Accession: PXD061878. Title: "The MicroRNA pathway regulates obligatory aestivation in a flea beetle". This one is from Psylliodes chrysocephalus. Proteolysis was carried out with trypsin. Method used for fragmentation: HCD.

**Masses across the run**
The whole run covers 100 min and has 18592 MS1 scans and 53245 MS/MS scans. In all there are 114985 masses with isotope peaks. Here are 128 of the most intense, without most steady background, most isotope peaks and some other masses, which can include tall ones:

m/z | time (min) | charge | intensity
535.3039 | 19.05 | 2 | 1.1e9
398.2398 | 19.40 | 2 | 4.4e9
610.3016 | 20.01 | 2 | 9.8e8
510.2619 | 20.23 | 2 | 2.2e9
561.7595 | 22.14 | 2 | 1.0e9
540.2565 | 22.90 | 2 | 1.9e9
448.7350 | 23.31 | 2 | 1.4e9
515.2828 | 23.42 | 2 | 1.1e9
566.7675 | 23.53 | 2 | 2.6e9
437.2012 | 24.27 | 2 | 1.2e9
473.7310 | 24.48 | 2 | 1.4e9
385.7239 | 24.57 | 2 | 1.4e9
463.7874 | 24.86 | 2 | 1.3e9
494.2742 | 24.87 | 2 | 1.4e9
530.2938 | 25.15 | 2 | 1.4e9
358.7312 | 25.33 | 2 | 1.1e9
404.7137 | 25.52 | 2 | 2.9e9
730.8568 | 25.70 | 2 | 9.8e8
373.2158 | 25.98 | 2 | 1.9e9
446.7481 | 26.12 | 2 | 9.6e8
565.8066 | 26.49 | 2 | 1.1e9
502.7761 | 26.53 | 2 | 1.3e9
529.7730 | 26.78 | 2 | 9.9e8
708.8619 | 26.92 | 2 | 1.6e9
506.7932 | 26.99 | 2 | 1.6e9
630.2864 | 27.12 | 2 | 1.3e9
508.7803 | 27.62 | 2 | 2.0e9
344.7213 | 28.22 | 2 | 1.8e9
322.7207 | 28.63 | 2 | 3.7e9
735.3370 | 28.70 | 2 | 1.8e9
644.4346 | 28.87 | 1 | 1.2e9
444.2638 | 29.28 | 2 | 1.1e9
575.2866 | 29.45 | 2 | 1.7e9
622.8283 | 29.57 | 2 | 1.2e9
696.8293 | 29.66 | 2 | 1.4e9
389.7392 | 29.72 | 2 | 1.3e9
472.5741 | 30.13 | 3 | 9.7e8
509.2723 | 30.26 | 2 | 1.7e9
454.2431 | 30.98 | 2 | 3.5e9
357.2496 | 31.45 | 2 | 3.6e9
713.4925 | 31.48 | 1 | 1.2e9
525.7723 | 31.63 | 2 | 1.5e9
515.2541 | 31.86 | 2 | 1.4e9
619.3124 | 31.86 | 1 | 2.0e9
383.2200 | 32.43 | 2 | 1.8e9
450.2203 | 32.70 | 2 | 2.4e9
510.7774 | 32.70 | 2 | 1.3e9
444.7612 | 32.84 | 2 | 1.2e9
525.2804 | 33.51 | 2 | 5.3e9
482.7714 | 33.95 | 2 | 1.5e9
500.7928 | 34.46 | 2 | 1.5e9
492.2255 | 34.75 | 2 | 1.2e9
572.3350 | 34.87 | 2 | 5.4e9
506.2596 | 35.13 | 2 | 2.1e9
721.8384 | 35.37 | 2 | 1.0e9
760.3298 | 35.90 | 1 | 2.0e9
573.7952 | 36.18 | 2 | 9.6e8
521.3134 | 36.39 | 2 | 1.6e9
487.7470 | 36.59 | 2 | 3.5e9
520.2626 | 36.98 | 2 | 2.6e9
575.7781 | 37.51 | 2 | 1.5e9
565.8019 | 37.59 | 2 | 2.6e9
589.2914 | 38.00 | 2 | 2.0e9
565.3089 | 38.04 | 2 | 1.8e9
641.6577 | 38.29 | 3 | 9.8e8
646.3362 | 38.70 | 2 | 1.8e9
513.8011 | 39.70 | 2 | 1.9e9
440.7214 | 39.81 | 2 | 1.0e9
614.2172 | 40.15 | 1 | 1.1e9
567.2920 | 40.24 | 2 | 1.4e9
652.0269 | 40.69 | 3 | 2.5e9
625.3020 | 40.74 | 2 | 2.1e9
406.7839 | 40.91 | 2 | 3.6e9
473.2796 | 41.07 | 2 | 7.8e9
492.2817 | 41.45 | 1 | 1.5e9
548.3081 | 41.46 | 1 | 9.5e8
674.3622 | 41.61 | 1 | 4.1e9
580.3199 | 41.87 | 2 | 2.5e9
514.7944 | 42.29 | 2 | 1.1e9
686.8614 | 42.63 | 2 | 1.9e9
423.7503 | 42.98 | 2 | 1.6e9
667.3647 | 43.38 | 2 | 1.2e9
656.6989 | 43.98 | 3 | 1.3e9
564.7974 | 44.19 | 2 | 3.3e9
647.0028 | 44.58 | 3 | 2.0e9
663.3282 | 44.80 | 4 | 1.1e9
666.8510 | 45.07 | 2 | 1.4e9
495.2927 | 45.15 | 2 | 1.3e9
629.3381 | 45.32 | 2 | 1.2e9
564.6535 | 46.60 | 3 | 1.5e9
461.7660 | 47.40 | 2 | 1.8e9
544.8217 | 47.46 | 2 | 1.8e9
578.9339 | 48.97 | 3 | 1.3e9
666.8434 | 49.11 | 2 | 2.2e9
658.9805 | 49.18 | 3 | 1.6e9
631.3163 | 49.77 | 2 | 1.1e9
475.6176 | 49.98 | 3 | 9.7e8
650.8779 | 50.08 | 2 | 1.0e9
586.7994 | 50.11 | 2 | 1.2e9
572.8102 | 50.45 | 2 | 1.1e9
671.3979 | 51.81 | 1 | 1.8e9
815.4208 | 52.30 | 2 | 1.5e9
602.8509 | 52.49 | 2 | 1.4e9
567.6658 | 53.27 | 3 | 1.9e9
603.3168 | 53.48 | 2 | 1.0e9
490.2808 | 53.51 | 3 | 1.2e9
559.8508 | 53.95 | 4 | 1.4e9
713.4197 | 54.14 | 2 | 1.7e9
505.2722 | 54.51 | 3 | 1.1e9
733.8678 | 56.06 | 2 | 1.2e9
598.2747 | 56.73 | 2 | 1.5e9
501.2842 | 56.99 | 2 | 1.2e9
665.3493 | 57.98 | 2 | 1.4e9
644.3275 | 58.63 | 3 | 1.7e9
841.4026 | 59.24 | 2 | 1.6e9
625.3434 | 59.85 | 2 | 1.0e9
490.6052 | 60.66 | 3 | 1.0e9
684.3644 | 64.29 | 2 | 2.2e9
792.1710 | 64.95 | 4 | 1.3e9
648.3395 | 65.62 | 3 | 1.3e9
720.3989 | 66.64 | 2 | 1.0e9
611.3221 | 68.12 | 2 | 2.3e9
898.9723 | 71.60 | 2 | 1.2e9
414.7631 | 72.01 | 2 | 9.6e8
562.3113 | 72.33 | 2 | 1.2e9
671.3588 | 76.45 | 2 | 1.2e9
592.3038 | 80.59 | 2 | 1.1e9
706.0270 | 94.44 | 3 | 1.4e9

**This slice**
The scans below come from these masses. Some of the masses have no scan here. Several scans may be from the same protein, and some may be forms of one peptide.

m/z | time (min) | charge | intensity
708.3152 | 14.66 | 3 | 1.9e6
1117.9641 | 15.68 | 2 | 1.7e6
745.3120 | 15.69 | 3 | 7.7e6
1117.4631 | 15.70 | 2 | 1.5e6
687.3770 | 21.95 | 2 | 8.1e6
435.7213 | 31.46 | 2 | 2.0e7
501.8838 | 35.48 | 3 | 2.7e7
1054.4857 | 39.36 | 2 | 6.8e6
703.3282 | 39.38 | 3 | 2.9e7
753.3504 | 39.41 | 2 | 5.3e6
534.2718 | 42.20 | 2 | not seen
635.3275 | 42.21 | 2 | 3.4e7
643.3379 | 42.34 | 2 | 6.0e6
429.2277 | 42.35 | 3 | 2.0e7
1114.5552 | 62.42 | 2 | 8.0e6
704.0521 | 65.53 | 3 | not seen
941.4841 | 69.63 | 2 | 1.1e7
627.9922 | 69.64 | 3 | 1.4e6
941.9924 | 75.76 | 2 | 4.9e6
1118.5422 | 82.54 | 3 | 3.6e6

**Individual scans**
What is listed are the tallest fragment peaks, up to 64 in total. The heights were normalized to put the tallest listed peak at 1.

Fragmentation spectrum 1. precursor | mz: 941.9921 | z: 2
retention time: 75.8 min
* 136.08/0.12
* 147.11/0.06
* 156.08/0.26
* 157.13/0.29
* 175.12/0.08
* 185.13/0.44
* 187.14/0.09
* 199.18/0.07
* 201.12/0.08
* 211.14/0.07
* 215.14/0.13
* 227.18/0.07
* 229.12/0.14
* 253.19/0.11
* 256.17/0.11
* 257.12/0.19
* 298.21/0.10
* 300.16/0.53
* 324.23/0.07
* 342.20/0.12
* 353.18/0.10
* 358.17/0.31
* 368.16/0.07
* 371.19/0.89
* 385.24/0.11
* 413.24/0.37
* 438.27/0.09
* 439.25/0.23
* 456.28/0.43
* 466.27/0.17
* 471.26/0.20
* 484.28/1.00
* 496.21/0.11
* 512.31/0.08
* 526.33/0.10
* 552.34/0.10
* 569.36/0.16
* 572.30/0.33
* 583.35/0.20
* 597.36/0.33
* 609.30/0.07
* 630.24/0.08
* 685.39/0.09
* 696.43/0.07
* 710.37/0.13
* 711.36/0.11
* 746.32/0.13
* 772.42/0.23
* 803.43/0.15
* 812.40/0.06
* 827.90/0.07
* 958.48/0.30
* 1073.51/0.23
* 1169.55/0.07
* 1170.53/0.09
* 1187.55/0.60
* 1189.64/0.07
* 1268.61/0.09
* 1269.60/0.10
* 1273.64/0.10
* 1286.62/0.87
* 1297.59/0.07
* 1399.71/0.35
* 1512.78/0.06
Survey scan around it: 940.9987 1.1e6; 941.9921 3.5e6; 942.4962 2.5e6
Fragment assignments:
mz,ion
156.08,y1+ +H
257.12,y2+ +T
358.17,y3+ +T
471.26,y4+ +L
572.30,y5+ +T
685.39,y6+ +L
772.42,y7+ +S
958.48,y9+ +GE
1073.51,y10+ +D
1187.55,y11+ +N
1286.62,y12+ +V
1399.71,y13+ +I
1512.78,y14+ +L
185.13,b2+ +AL
256.17,b3+ +A
371.19,b4+ +D
484.28,b5+ +L
597.36,b6+ +I
696.43,b7+ +V
1169.55,y11-H2O+
1170.53,y11-NH3+
1268.61,y12-H2O+
1269.60,y12-NH3+
353.18,b4-H2O+
466.27,b5-H2O+
157.13,a2+
456.28,a5+
569.36,a6+
187.14,int LT-CO
199.18,int LI-CO
201.12,int SL
215.14,int LT
227.18,int LI
229.12,int DL
300.16,int LAD
342.20,int DLI
413.24,int LADL
Putative peptide: ALADLIVNDGESLTLTTH, probability 99%
Source protein: non-specific serine/threonine protein kinase (PSYICH_LOCUS4557, A0A9P0CR31)

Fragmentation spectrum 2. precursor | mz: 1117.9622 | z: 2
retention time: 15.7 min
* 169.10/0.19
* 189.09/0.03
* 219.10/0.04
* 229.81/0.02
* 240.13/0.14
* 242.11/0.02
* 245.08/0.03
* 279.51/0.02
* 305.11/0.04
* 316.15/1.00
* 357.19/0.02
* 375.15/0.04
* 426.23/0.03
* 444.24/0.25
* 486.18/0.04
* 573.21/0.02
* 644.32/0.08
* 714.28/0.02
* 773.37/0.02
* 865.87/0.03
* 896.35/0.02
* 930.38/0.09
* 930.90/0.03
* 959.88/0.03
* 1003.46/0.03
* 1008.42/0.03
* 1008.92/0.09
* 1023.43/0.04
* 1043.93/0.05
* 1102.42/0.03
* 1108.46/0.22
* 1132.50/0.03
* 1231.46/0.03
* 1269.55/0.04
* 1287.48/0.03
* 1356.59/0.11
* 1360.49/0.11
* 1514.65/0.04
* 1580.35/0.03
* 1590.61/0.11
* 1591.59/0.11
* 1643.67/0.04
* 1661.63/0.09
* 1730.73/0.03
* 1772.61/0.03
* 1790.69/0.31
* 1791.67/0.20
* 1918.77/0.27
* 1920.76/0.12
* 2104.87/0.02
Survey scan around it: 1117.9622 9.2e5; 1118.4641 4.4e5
Fragment assignments:
mz,ion
219.10,y2+ +AE
316.15,y3+ +P
444.24,y4+ +K
644.32,y6+ +AE
773.37,y7+ +E
1003.46,y9+ +ET
1132.50,y10+ +E
1269.55,y11+ +H
1356.59,y12+ +S
1514.65,y14+ +SA
1643.67,y15+ +E
1730.73,y16+ +S
865.87,y16++
930.38,y17++ +E
1023.43,y19++ +AD
189.09,b2+ +ST
375.15,b4+ +AD
1102.42,b11+
1231.46,b12+ +E
1360.49,b13+ +E
1590.61,b15+ +TE
1661.63,b16+ +A
1790.69,b17+ +E
1918.77,b18+ +K
959.88,b18++
1008.42,b19++ +P
1043.93,b20++ +A
426.23,y4-H2O+
242.11,b3-H2O+
486.18,b5-H2O+
573.21,b6-H2O+
1108.46,p-H2O++
169.10,int PA
245.08,int DE
1008.92,b19++ isotope
Putative peptide: STADESESASHEETEAEKPAE selected as M+1, probability 99%
Source protein: Uncharacterized protein (PSYICH_LOCUS3702, A0A9P0CQK8)

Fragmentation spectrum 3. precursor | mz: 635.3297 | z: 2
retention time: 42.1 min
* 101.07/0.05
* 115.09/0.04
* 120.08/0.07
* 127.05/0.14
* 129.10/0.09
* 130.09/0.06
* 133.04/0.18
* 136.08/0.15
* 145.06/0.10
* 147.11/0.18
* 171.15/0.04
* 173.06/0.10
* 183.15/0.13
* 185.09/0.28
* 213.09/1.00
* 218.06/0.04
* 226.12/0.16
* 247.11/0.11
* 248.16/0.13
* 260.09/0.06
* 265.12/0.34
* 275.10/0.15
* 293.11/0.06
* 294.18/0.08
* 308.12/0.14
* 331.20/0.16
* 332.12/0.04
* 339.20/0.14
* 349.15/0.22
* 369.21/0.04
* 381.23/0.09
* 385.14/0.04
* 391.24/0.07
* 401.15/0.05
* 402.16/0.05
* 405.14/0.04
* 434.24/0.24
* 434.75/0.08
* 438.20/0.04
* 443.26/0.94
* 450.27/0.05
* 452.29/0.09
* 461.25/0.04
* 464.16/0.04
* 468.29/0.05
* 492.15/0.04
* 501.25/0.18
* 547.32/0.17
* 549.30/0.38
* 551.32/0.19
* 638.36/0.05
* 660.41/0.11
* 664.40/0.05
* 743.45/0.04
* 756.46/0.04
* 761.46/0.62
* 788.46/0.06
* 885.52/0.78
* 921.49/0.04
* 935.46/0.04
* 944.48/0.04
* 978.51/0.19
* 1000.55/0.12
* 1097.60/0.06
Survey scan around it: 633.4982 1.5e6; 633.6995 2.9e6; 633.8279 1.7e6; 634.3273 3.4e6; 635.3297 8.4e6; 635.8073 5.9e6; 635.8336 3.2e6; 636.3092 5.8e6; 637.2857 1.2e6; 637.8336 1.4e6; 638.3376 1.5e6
Fragment assignments:
mz,ion
147.11,y1+ +K
248.16,y2+ +T
434.24,y3+ +W
547.32,y4+ +I
660.41,y5+ +I
788.46,y6+ +Q
885.52,y7+ +P
443.26,y7++
1000.55,y8+ +D
1097.60,y9+ +P
549.30,y9++
173.06,b2+ +GD
385.14,b4+ +PD
129.10,y1-H2O+
130.09,y1-NH3+
434.75,y7-NH3++
145.06,a2+
339.20,int PQI
438.20,int PDPQ
452.29,int PQII
638.36,int PQIIW
101.07,immonium Q
Putative peptide: GDPDPQIIWTK, probability 99%
Source protein: non-specific serine/threonine protein kinase (PSYICH_LOCUS4557, A0A9P0CR31)
Likely co-fragmented peptide: EYGC[+57.0215]PIGTVFK/2 at m/z 635.81, with b2+ 293.11, y2+ 294.18, y5+ 551.32, y6+ 664.40, y7+ 761.46, y8+ 921.49, y9+ 978.51

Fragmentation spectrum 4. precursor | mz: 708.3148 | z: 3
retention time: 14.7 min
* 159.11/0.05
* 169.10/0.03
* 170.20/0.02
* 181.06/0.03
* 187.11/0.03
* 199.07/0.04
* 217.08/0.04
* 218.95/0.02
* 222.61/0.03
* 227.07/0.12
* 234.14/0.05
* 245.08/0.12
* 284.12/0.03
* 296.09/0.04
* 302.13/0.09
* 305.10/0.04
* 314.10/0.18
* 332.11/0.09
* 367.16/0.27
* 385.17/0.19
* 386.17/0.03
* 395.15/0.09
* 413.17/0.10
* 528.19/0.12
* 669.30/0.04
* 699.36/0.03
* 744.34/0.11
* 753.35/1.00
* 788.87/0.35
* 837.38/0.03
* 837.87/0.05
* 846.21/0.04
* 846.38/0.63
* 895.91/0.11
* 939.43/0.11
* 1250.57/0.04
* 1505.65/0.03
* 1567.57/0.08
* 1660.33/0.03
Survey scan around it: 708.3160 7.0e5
Fragment assignments:
mz,ion
234.14,y2+ +SK
1250.57,y10+
669.30,y11++ +S
753.35,y13++ +PA
788.87,y14++ +A
846.38,y15++ +D
895.91,y16++ +V
939.43,y17++ +S
245.08,b2+ +ED
332.11,b3+ +S
302.13,y5-H2O++
744.34,y13-H2O++
837.38,y15-H2O++
837.87,y15-NH3++
227.07,b2-H2O+
314.10,b3-H2O+
413.17,b4-H2O+
528.19,b5-H2O+
217.08,a2+
159.11,int SV-CO
169.10,int AP
187.11,int SV
284.12,int DAP
Putative peptide: EDSVDAPASEDEKKEEESK selected as M+1, probability 90%
Source protein: Uncharacterized protein (PSYICH_LOCUS3702, A0A9P0CQK8)

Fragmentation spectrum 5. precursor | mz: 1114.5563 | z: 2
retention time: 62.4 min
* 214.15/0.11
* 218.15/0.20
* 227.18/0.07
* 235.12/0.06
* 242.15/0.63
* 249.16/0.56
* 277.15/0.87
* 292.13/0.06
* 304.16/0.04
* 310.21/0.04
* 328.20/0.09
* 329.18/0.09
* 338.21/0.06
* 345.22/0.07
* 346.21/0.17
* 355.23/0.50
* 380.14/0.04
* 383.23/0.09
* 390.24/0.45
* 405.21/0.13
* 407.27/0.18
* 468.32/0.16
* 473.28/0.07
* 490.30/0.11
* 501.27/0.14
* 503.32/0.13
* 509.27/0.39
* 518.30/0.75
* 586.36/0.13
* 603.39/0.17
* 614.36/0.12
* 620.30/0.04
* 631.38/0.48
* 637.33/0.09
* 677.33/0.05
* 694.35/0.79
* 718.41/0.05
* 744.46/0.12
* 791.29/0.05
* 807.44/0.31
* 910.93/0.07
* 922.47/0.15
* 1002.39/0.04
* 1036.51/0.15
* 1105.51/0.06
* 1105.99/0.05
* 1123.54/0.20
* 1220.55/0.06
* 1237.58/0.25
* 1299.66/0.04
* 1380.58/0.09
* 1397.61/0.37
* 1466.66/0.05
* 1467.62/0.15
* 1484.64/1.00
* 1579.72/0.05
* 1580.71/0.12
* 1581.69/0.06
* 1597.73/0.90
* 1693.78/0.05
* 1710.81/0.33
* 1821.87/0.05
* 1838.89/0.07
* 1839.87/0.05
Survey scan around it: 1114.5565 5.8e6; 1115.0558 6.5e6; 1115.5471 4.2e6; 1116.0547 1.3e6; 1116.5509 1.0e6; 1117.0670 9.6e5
Fragment assignments:
mz,ion
218.15,y2+ +AK
346.21,y3+ +Q
509.27,y4+ +Y
637.33,y5+ +Q
694.35,y6+ +G
807.44,y7+ +I
922.47,y8+ +D
1036.51,y9+ +N
1123.54,y10+ +S
1237.58,y11+ +N
1397.61,y12+ +C[+57.0215]
1484.64,y13+ +S
1597.73,y14+ +L
1710.81,y15+ +I
277.15,b2+ +YI
390.24,b3+ +L
518.30,b4+ +Q
631.38,b5+ +I
744.46,b6+ +L
328.20,y3-H2O+
329.18,y3-NH3+
620.30,y5-NH3+
677.33,y6-NH3+
1220.55,y11-NH3+
1380.58,y12-NH3+
1467.62,y13-NH3+
1579.72,y14-H2O+
1580.71,y14-NH3+
1693.78,y15-NH3+
910.93,y16-H2O++
501.27,b4-NH3+
614.36,b5-NH3+
249.16,a2+
490.30,a4+
603.39,a5+
214.15,int LQ-CO
227.18,int IL
242.15,int LQ
292.13,int QY
355.23,int ILQ
468.32,int ILQI
Putative peptide: YILQILSC[+57.0215]NSNDIGQYQAK, probability 99%
Source protein: non-specific serine/threonine protein kinase (PSYICH_LOCUS4557, A0A9P0CR31)

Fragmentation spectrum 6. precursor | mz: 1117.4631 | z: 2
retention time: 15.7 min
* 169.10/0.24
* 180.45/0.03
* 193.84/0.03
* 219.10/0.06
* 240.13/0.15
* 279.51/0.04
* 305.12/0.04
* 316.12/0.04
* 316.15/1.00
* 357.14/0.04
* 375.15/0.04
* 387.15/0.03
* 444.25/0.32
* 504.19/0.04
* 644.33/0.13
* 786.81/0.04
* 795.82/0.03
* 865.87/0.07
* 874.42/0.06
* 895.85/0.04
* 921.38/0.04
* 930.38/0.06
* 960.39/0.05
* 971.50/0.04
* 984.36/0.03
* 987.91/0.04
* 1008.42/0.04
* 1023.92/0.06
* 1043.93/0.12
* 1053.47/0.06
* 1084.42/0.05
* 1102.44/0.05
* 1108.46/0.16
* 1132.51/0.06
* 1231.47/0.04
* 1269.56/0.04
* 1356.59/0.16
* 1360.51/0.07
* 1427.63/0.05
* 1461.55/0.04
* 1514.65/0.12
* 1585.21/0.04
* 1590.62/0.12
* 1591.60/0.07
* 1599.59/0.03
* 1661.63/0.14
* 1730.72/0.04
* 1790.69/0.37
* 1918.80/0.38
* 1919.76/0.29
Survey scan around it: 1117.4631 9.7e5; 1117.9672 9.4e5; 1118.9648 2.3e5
Fragment assignments:
mz,ion
219.10,y2+ +AE
316.15,y3+ +P
444.25,y4+ +K
644.33,y6+ +AE
874.42,y8+ +TE
1132.51,y10+ +EE
1269.56,y11+ +H
1356.59,y12+ +S
1427.63,y13+ +A
1514.65,y14+ +S
1730.72,y16+ +SE
865.87,y16++
930.38,y17++ +E
987.91,y18++ +D
375.15,b4+
504.19,b5+ +E
1102.44,b11+
1231.47,b12+ +E
1360.51,b13+ +E
1461.55,b14+ +T
1590.62,b15+ +E
795.82,b15++
1661.63,b16+ +A
1790.69,b17+ +E
895.85,b17++
1918.80,b18+ +K
1008.42,b19++ +P
1043.93,b20++ +A
921.38,y17-H2O++
357.14,b4-H2O+
1084.42,b11-H2O+
786.81,b15-H2O++
1108.46,p-H2O++
169.10,int PA
316.12,int ADE
Putative peptide: STADESESASHEETEAEKPAE, probability 99%
Source protein: Uncharacterized protein (PSYICH_LOCUS3702, A0A9P0CQK8)

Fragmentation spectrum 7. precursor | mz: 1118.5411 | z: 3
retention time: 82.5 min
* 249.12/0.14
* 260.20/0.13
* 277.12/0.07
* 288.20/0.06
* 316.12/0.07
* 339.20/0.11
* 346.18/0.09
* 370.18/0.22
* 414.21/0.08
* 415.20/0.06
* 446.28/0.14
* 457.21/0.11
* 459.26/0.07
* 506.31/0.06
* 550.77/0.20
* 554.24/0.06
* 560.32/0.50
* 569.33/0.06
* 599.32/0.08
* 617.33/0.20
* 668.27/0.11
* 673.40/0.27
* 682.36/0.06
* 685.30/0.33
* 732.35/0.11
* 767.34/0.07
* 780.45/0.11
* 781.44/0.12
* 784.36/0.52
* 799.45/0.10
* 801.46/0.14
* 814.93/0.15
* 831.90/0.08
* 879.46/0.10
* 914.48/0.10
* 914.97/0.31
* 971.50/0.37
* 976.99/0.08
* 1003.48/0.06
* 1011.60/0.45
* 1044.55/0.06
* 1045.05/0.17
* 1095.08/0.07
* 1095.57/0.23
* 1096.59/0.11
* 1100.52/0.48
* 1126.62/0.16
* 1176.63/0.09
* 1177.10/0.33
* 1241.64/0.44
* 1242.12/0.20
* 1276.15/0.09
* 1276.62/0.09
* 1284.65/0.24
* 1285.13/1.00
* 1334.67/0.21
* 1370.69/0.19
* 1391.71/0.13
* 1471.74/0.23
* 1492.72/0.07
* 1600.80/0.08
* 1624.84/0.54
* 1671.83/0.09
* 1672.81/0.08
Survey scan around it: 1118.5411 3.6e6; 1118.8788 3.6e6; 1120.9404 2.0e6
Fragment assignments:
mz,ion
260.20,y2+ +LK
446.28,y3+ +W
560.32,y4+ +N
673.40,y5+ +I
801.46,y6+ +Q
1011.60,y8+ +PL
506.31,y8++
1126.62,y9+ +D
1241.64,y10+ +D
1370.69,y11+ +E
1471.74,y12+ +T
1600.80,y13+ +E
1671.83,y14+ +A
249.12,b2+ +TF
346.18,b3+ +P
459.26,b4+ +I
617.33,b6+ +SA
599.32,b6-H2O+
799.45,b8-H2O+
339.20,int PLQ
414.21,int INW
569.33,int PISATV
Putative peptide: TFPISATVSGGESATFEAETEDDPLQINWLK, probability 99%
Source protein: non-specific serine/threonine protein kinase (PSYICH_LOCUS4557, A0A9P0CR31)

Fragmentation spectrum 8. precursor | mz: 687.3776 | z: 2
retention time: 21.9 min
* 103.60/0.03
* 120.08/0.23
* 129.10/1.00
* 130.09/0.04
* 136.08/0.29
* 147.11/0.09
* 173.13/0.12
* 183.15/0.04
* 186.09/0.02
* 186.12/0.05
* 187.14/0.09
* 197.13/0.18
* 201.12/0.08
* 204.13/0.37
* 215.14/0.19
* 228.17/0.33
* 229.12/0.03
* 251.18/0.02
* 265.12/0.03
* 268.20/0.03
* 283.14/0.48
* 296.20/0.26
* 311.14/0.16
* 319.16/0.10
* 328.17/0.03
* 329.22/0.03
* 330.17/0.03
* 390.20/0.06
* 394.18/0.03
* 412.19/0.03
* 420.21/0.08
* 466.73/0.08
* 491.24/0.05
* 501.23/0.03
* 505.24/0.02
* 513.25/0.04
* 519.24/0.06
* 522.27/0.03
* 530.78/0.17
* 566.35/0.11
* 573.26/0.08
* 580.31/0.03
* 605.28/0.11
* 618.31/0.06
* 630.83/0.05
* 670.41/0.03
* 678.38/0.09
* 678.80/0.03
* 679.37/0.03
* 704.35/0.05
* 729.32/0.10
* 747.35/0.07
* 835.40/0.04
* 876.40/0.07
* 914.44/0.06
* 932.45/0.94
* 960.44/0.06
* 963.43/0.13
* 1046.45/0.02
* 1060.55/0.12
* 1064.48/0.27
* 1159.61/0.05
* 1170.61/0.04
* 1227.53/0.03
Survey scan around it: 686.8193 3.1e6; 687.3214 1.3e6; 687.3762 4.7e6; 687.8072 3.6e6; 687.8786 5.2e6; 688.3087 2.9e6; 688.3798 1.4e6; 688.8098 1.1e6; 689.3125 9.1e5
Fragment assignments:
mz,ion
147.11,y1+ +K
204.13,y2+ +G
319.16,y3+ +N[+0.9840]
420.21,y4+ +T
491.24,y5+ +A
605.28,y6+ +N
704.35,y7+ +V
835.40,y8+ +M
932.45,y9+ +P
466.73,y9++
1060.55,y10+ +K
530.78,y10++
1159.61,y11+ +V
580.31,y11++
630.83,y12++ +T
215.14,b2+ +LT
1170.61,b11+
129.10,y1-H2O+
130.09,y1-NH3+
186.12,y2-H2O+
914.44,y9-H2O+
522.27,y10-NH3++
197.13,b2-H2O+
296.20,b3-H2O+
187.14,a2+
678.38,p-H2O++
173.13,int TV-CO
186.09,int NA
201.12,int TV
228.17,int VK
328.17,int PMV
329.22,int TVK
513.25,int PMVNA
Putative peptide: LTVKPMVNATN[+0.9840]GK, probability 99%
Source protein: non-specific serine/threonine protein kinase (PSYICH_LOCUS4557, A0A9P0CR31)

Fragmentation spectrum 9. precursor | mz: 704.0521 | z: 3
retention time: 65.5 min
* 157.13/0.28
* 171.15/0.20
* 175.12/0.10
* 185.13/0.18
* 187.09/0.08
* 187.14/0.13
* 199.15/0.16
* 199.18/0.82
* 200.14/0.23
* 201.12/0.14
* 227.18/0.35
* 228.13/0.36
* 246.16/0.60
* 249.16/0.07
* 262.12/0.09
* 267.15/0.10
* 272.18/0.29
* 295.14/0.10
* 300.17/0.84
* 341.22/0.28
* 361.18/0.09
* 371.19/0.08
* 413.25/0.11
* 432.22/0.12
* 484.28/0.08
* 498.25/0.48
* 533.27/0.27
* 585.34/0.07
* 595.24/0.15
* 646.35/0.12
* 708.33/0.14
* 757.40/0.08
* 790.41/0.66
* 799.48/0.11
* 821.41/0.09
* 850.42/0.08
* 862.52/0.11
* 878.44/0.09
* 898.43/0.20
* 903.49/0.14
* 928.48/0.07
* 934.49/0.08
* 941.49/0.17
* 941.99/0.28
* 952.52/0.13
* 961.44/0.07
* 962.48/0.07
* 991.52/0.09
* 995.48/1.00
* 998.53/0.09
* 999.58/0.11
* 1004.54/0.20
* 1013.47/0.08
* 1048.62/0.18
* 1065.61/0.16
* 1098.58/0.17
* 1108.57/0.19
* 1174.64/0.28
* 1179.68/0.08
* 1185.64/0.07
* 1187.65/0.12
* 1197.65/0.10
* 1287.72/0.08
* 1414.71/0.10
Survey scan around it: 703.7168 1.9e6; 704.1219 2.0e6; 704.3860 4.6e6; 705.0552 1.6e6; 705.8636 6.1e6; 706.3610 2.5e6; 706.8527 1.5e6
Against scan 1, the neutral mass is about 227.16 Da heavier. Recurring here: scan 1's b2+, b4+ and b5+. Shifted by that mass: scan 1's y3+ to 585.34 (y5+ here), y5+ to 799.48 (y7+ here), y7+ to 999.58 (y9+ here), y9+ to 1185.64 (y11+ here), y11+ to 1414.71 (y13+ here).
Fragment assignments:
mz,ion
585.34,y5+
799.48,y7+ +TL
999.58,y9+ +SL
1185.64,y11+ +GE
1414.71,y13+ +ND
757.40,y14++ +V
185.13,b2+ +AL
371.19,b4+ +AD
484.28,b5+ +L
157.13,a2+
Putative peptide: ALADLIVNDGESLTLTTHVK, probability 90%
Source protein: non-specific serine/threonine protein kinase (PSYICH_LOCUS4557, A0A9P0CR31)

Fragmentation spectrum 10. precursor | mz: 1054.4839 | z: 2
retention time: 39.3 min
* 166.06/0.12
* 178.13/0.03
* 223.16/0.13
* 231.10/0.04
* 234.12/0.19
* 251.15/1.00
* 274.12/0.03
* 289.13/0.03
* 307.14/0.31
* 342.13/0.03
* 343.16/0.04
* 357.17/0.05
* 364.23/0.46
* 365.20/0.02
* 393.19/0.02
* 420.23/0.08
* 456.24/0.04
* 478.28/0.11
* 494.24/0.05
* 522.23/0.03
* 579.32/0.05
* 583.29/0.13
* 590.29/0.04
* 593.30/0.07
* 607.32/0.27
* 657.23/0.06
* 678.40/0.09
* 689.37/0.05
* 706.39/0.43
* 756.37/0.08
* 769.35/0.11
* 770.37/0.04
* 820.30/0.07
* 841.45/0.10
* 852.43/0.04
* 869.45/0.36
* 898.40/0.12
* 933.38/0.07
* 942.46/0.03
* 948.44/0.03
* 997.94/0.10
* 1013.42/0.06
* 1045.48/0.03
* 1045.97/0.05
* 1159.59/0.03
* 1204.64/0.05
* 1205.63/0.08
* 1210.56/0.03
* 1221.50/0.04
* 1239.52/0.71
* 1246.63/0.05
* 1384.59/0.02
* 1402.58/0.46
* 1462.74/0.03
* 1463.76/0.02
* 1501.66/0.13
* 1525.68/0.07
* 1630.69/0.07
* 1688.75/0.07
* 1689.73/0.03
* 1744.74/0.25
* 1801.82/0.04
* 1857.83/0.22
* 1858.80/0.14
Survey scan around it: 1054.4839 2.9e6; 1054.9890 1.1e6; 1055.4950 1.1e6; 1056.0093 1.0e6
Fragment assignments:
mz,ion
307.14,y2+ +C[+57.0215]K
420.23,y3+ +I
583.29,y4+ +Y
769.35,y6+ +GE
898.40,y7+ +E
1013.42,y8+ +D
1239.52,y10+ +PE
1402.58,y11+ +Y
1501.66,y12+ +V
1630.69,y13+ +E
1744.74,y14+ +N
1857.83,y15+ +I
997.94,y16++ +H
251.15,b2+ +LH
364.23,b3+ +I
478.28,b4+ +N
607.32,b5+ +E
706.39,b6+ +V
869.45,b7+ +Y
1525.68,b13+
1688.75,b14+ +Y
1801.82,b15+ +I
289.13,y2-H2O+
1221.50,y10-H2O+
590.29,b5-NH3+
689.37,b6-NH3+
852.43,b7-NH3+
223.16,a2+
579.32,a5+
678.40,a6+
841.45,a7+
1045.48,p-H2O++
1045.97,p-NH3++
274.12,int IC[+57.0215]
342.13,int PED
343.16,int NEV
357.17,int INE
365.20,int HIN
456.24,int INEV
494.24,int HINE
657.23,int PEDEGE
Putative peptide: LHINEVYPEDEGEYIC[+57.0215]K, probability 99%
Source protein: non-specific serine/threonine protein kinase (PSYICH_LOCUS4557, A0A9P0CR31)

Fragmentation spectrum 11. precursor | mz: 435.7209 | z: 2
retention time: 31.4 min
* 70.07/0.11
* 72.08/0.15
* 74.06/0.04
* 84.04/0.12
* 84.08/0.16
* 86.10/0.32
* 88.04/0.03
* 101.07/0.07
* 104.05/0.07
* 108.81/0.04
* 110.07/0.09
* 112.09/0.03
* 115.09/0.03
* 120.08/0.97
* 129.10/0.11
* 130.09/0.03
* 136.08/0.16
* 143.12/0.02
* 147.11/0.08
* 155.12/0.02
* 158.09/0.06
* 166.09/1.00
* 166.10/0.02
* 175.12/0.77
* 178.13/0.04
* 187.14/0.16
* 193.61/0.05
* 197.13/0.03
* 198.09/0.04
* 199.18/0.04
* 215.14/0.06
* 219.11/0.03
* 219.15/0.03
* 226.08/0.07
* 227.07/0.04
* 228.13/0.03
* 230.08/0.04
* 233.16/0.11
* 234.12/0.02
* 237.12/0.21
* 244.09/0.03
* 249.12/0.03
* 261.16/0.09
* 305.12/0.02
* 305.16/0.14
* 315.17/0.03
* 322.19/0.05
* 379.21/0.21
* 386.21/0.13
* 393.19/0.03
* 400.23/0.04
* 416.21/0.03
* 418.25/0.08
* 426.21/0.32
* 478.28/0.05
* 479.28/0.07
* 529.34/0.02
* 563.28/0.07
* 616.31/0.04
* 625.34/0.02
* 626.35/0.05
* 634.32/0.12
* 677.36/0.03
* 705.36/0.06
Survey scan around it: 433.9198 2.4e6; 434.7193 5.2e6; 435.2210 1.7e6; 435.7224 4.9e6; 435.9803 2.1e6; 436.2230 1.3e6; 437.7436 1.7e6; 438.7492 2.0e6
Fragment assignments:
mz,ion
166.09,y1+ +F
237.12,y2+ +A
315.17,b3+ +KGE
416.21,b4+ +T
563.28,b5+ +F
634.32,b6+ +A
705.36,b7+ +A
219.11,y2-H2O+
616.31,b6-H2O+
677.36,a7+
74.06,immonium T
84.04,immonium E-H2O
84.08,immonium K-NH3
120.08,immonium F
Putative peptide: KGETFAAF, probability 98%
Source protein: non-specific serine/threonine protein kinase (PSYICH_LOCUS4557, A0A9P0CR31)

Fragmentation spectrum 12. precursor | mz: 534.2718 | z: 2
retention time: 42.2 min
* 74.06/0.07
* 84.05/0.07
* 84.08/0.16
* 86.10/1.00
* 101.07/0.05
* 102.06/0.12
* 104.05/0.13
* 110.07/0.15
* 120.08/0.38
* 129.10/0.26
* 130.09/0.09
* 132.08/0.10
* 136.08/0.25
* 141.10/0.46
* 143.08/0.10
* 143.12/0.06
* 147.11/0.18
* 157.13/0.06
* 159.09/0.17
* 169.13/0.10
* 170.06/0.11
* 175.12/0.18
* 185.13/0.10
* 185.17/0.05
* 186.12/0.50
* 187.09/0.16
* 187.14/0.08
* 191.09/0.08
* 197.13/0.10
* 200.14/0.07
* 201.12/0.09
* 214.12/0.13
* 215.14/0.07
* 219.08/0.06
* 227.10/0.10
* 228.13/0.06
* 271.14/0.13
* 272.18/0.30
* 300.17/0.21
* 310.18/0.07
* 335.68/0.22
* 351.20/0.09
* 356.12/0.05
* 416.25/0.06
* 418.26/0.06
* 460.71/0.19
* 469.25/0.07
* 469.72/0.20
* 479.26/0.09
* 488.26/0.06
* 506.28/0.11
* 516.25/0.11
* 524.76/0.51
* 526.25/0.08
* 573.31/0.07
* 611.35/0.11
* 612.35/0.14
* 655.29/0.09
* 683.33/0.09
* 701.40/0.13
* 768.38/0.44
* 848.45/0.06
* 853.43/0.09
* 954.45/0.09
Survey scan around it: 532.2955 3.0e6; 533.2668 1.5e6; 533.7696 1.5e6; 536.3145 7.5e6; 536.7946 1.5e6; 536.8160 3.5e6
Fragment assignments:
mz,ion
147.11,y1+ +K
310.18,y2+ +Y
526.25,y4+ +DT
655.29,y5+ +E
768.38,y6+ +L
954.45,y7+ +W
300.17,b2+ +LW
129.10,y1-H2O+
130.09,y1-NH3+
272.18,a2+
74.06,immonium T
84.05,immonium E-H2O
84.08,immonium K-NH3
86.10,immonium L/I
102.06,immonium E
136.08,immonium Y
159.09,immonium W
Putative peptide: LWLEDTYK, probability 99%
Source protein: 28S ribosomal protein S30, mitochondrial (PSYICH_LOCUS7034, A0A9P0GEA2)

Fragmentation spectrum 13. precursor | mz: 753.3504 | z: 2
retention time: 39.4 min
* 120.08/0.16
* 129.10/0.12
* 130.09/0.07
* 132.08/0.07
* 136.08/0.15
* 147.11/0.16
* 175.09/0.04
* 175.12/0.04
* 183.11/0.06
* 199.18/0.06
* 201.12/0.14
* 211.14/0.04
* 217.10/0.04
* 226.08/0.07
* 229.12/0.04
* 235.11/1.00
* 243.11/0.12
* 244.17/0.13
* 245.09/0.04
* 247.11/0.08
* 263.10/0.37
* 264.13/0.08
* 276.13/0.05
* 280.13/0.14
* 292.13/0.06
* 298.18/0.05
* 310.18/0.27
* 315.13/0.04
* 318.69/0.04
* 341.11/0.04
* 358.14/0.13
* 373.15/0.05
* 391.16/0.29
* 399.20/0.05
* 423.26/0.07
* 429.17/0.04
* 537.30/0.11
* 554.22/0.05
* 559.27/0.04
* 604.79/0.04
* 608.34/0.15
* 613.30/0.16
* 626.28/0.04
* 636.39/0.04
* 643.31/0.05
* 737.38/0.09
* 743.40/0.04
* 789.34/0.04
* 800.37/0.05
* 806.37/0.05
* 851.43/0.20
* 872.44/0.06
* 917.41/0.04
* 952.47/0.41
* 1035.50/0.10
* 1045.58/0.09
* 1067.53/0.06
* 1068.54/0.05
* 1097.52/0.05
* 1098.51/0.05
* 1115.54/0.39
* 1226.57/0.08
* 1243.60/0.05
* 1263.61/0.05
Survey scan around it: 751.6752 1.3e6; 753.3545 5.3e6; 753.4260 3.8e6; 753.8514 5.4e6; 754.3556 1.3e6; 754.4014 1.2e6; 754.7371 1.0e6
Fragment assignments:
mz,ion
147.11,y1+ +K
310.18,y2+ +Y
423.26,y3+ +I
537.30,y4+ +N
608.34,y5+ +A
737.38,y6+ +E
851.43,y7+ +N
952.47,y8+ +T
1115.54,y9+ +Y
1243.60,y10+ +Q
263.10,b2+ +DF
391.16,b3+ +Q
554.22,b4+ +Y
129.10,y1-H2O+
130.09,y1-NH3+
1097.52,y9-H2O+
1098.51,y9-NH3+
1226.57,y10-NH3+
613.30,y10-H2O++
245.09,b2-H2O+
373.15,b3-H2O+
235.11,a2+
264.13,int QY-CO
276.13,int FQ
292.13,int QY
315.13,int NEA
429.17,int NEAN
120.08,immonium F
136.08,immonium Y
Putative peptide: DFQYTNEANIYK, probability 99%
Source protein: non-specific serine/threonine protein kinase (PSYICH_LOCUS4557, A0A9P0CR31)

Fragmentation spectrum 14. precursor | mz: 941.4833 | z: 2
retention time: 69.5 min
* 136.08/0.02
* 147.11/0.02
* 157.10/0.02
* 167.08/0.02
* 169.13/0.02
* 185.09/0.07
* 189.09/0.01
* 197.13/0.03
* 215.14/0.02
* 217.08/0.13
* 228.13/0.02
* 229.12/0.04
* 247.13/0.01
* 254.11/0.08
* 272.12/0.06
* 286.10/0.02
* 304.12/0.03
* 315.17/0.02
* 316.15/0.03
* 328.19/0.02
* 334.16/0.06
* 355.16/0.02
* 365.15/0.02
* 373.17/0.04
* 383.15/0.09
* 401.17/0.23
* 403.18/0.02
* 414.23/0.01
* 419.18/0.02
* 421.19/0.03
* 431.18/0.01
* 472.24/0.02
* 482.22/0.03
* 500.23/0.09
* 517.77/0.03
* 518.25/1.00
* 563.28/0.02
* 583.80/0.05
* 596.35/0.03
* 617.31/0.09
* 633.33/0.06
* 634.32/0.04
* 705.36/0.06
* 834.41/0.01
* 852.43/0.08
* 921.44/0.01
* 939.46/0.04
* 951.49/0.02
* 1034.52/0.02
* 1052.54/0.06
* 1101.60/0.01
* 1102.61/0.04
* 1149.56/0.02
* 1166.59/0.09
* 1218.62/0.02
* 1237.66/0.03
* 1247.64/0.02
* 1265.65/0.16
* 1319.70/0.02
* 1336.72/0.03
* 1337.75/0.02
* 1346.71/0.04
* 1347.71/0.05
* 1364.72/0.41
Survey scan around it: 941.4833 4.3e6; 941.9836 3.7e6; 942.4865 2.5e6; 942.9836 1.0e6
Compared with scan 11, this peptide measures about 1011.52 Da heavier. Recurring here: scan 11's b3+, b5+, b6+ and b7+.
Fragment assignments:
mz,ion
247.13,y2+ +EV
334.16,y3+ +S
421.19,y4+ +S
518.25,y5+ +P
617.31,y6+ +V
315.17,b3+ +KGE
563.28,b5+ +TF
634.32,b6+ +A
705.36,b7+ +A
852.43,b8+ +F
939.46,b9+ +S
1052.54,b10+ +L
1166.59,b11+ +N
583.80,b11++
1265.65,b12+ +V
633.33,b12++
1364.72,b13+ +V
229.12,y2-H2O+
316.15,y3-H2O+
403.18,y4-H2O+
500.23,y5-H2O+
834.41,b8-H2O+
921.44,b9-H2O+
1034.52,b10-H2O+
517.77,b10-H2O++
1149.56,b11-NH3+
1247.64,b12-H2O+
1346.71,b13-H2O+
1237.66,a12+
1336.72,a13+
157.10,int PS-CO
167.08,int PS-H2O
169.13,int VP-CO
185.09,int PS
189.09,int SE-CO
197.13,int VP
217.08,int SE
228.13,int LN
254.11,int PSS-H2O
272.12,int PSS
286.10,int SSE-H2O
304.12,int SSE
401.17,int PSSE
414.23,int SLNV
1347.71,b13-H2O+ isotope
Putative peptide: KGETFAAFSLNVVPSSEV, probability 99%
Source protein: non-specific serine/threonine protein kinase (PSYICH_LOCUS4557, A0A9P0CR31)

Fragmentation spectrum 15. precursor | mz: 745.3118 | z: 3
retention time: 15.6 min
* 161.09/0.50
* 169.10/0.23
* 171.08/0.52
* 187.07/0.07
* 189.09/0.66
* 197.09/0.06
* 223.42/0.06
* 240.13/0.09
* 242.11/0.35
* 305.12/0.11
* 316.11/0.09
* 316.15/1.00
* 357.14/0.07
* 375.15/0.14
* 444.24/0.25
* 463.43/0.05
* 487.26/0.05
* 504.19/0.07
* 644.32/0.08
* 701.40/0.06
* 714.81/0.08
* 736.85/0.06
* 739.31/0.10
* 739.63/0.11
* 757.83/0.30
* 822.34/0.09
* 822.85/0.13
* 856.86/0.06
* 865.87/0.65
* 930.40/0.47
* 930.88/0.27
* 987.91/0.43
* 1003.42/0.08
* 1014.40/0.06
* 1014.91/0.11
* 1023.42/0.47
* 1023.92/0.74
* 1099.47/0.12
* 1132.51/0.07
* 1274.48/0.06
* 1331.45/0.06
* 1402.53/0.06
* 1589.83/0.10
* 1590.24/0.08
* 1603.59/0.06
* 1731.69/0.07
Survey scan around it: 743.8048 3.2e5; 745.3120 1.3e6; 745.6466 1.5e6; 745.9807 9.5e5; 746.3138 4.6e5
The same neutral mass as scan 6, at another charge and at about the same time. The peaks in common include scan 6's b5+, y3+, y4+, y6+, y10+, y16++, y17++ and y18++.
Fragment assignments:
mz,ion
316.15,y3+ +PAE
444.24,y4+ +K
644.32,y6+ +AE
1132.51,y10+
757.83,y14++
822.34,y15++ +E
865.87,y16++ +S
930.40,y17++ +E
987.91,y18++ +D
1023.42,y19++ +A
189.09,b2+ +ST
375.15,b4+ +AD
504.19,b5+ +E
856.86,y16-H2O++
1014.40,y19-H2O++
1014.91,y19-NH3++
171.08,b2-H2O+
242.11,b3-H2O+
357.14,b4-H2O+
161.09,a2+
739.31,p-H2O+++
739.63,p-NH3+++
169.10,int PA
187.07,int AD
316.11,int ADE
822.85,y15++ isotope
1023.92,y19++ isotope
Putative peptide: STADESESASHEETEAEKPAE, probability 99%
Source protein: Uncharacterized protein (PSYICH_LOCUS3702, A0A9P0CQK8)

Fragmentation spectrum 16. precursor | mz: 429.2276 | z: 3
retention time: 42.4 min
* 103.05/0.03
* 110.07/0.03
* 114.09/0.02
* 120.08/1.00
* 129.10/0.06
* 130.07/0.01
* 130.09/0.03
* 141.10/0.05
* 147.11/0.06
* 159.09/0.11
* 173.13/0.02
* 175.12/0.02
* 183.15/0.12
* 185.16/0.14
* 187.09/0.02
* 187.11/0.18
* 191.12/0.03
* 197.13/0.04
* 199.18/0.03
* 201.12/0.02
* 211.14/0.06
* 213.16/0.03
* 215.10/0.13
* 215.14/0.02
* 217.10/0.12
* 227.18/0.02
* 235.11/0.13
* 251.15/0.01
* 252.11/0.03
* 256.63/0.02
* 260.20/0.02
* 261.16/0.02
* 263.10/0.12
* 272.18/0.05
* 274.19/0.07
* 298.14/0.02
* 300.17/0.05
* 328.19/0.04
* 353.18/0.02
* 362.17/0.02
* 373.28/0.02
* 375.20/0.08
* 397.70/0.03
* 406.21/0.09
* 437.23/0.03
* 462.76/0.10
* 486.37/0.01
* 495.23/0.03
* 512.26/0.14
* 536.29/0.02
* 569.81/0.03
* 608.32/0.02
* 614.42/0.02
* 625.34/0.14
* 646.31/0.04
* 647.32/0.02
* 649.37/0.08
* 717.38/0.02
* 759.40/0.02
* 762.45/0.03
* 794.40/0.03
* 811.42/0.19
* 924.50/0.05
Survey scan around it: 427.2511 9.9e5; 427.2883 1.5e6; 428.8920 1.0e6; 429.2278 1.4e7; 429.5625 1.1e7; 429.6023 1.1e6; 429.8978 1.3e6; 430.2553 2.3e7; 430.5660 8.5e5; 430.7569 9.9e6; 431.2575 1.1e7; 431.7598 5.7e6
Fragment assignments:
mz,ion
147.11,y1+ +K
261.16,y2+ +N
375.20,y3+ +N
512.26,y4+ +H
256.63,y4++
625.34,y5+ +L
811.42,y6+ +W
406.21,y6++
924.50,y7+ +I
462.76,y7++
569.81,y9++ +DV
263.10,b2+ +FD
362.17,b3+ +V
129.10,y1-H2O+
130.09,y1-NH3+
495.23,y4-NH3+
794.40,y6-NH3+
397.70,y6-NH3++
235.11,a2+
185.16,int VI-CO
187.11,int DV-CO
213.16,int VI
215.10,int DV
251.15,int LH
252.11,int HN
272.18,int IW-CO
300.17,int IW
328.19,int DVI
437.23,int WLH
110.07,immonium H
120.08,immonium F
159.09,immonium W
Putative peptide: FDVIWLHNNK, probability 99%
Source protein: non-specific serine/threonine protein kinase (PSYICH_LOCUS4557, A0A9P0CR31)

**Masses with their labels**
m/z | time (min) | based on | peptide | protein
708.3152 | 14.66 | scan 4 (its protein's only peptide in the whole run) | EDSVDAPASEDEKKEEESK selected as M+1 | Uncharacterized protein (A0A9P0CQK8) (rests on one peptide)
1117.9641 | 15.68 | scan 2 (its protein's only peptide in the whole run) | STADESESASHEETEAEKPAE selected as M+1 | Uncharacterized protein (A0A9P0CQK8) (rests on one peptide)
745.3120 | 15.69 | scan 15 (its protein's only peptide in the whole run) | STADESESASHEETEAEKPAE | Uncharacterized protein (A0A9P0CQK8) (rests on one peptide)
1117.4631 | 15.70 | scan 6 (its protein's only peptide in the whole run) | STADESESASHEETEAEKPAE | Uncharacterized protein (A0A9P0CQK8) (rests on one peptide)
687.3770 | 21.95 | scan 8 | LTVKPMVNATN[+0.9840]GK | non-specific serine/threonine protein kinase (A0A9P0CR31)
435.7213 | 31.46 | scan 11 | KGETFAAF | non-specific serine/threonine protein kinase (A0A9P0CR31)
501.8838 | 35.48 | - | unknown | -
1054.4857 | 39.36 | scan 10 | LHINEVYPEDEGEYIC[+57.0215]K | non-specific serine/threonine protein kinase (A0A9P0CR31)
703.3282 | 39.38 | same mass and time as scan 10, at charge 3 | LHINEVYPEDEGEYIC[+57.0215]K | non-specific serine/threonine protein kinase (A0A9P0CR31)
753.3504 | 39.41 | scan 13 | DFQYTNEANIYK | non-specific serine/threonine protein kinase (A0A9P0CR31)
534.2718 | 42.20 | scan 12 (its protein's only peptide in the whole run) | LWLEDTYK | 28S ribosomal protein S30, mitochondrial (A0A9P0GEA2) (rests on one peptide)
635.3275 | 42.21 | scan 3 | GDPDPQIIWTK | non-specific serine/threonine protein kinase (A0A9P0CR31)
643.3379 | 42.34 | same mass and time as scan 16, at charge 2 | FDVIWLHNNK | non-specific serine/threonine protein kinase (A0A9P0CR31)
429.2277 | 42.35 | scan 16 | FDVIWLHNNK | non-specific serine/threonine protein kinase (A0A9P0CR31)
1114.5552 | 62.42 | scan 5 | YILQILSC[+57.0215]NSNDIGQYQAK | non-specific serine/threonine protein kinase (A0A9P0CR31)
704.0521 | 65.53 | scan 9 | ALADLIVNDGESLTLTTHVK | non-specific serine/threonine protein kinase (A0A9P0CR31)
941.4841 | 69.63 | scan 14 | KGETFAAFSLNVVPSSEV | non-specific serine/threonine protein kinase (A0A9P0CR31)
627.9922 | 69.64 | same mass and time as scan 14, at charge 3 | KGETFAAFSLNVVPSSEV | non-specific serine/threonine protein kinase (A0A9P0CR31)
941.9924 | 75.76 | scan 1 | ALADLIVNDGESLTLTTH | non-specific serine/threonine protein kinase (A0A9P0CR31)
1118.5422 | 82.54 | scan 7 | TFPISATVSGGESATFEAETEDDPLQINWLK | non-specific serine/threonine protein kinase (A0A9P0CR31)

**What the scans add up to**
- Scans 1, 3, 5, 7, 8, 9, 10, 11, 13, 14 and 16: 11 peptides of non-specific serine/threonine protein kinase (PSYICH_LOCUS4557, A0A9P0CR31). These scans cover residues 8607-8637, 8659-8675, 8689-8701, 8739-8748, 8755-8766, 8813-8843, 8864-8882 and 8887-8904 of its 8904 residues.
- Scans 2, 4, 6 and 15: 2 peptides of Uncharacterized protein (PSYICH_LOCUS3702, A0A9P0CQK8). These scans cover residues 173-212 of its 212 residues.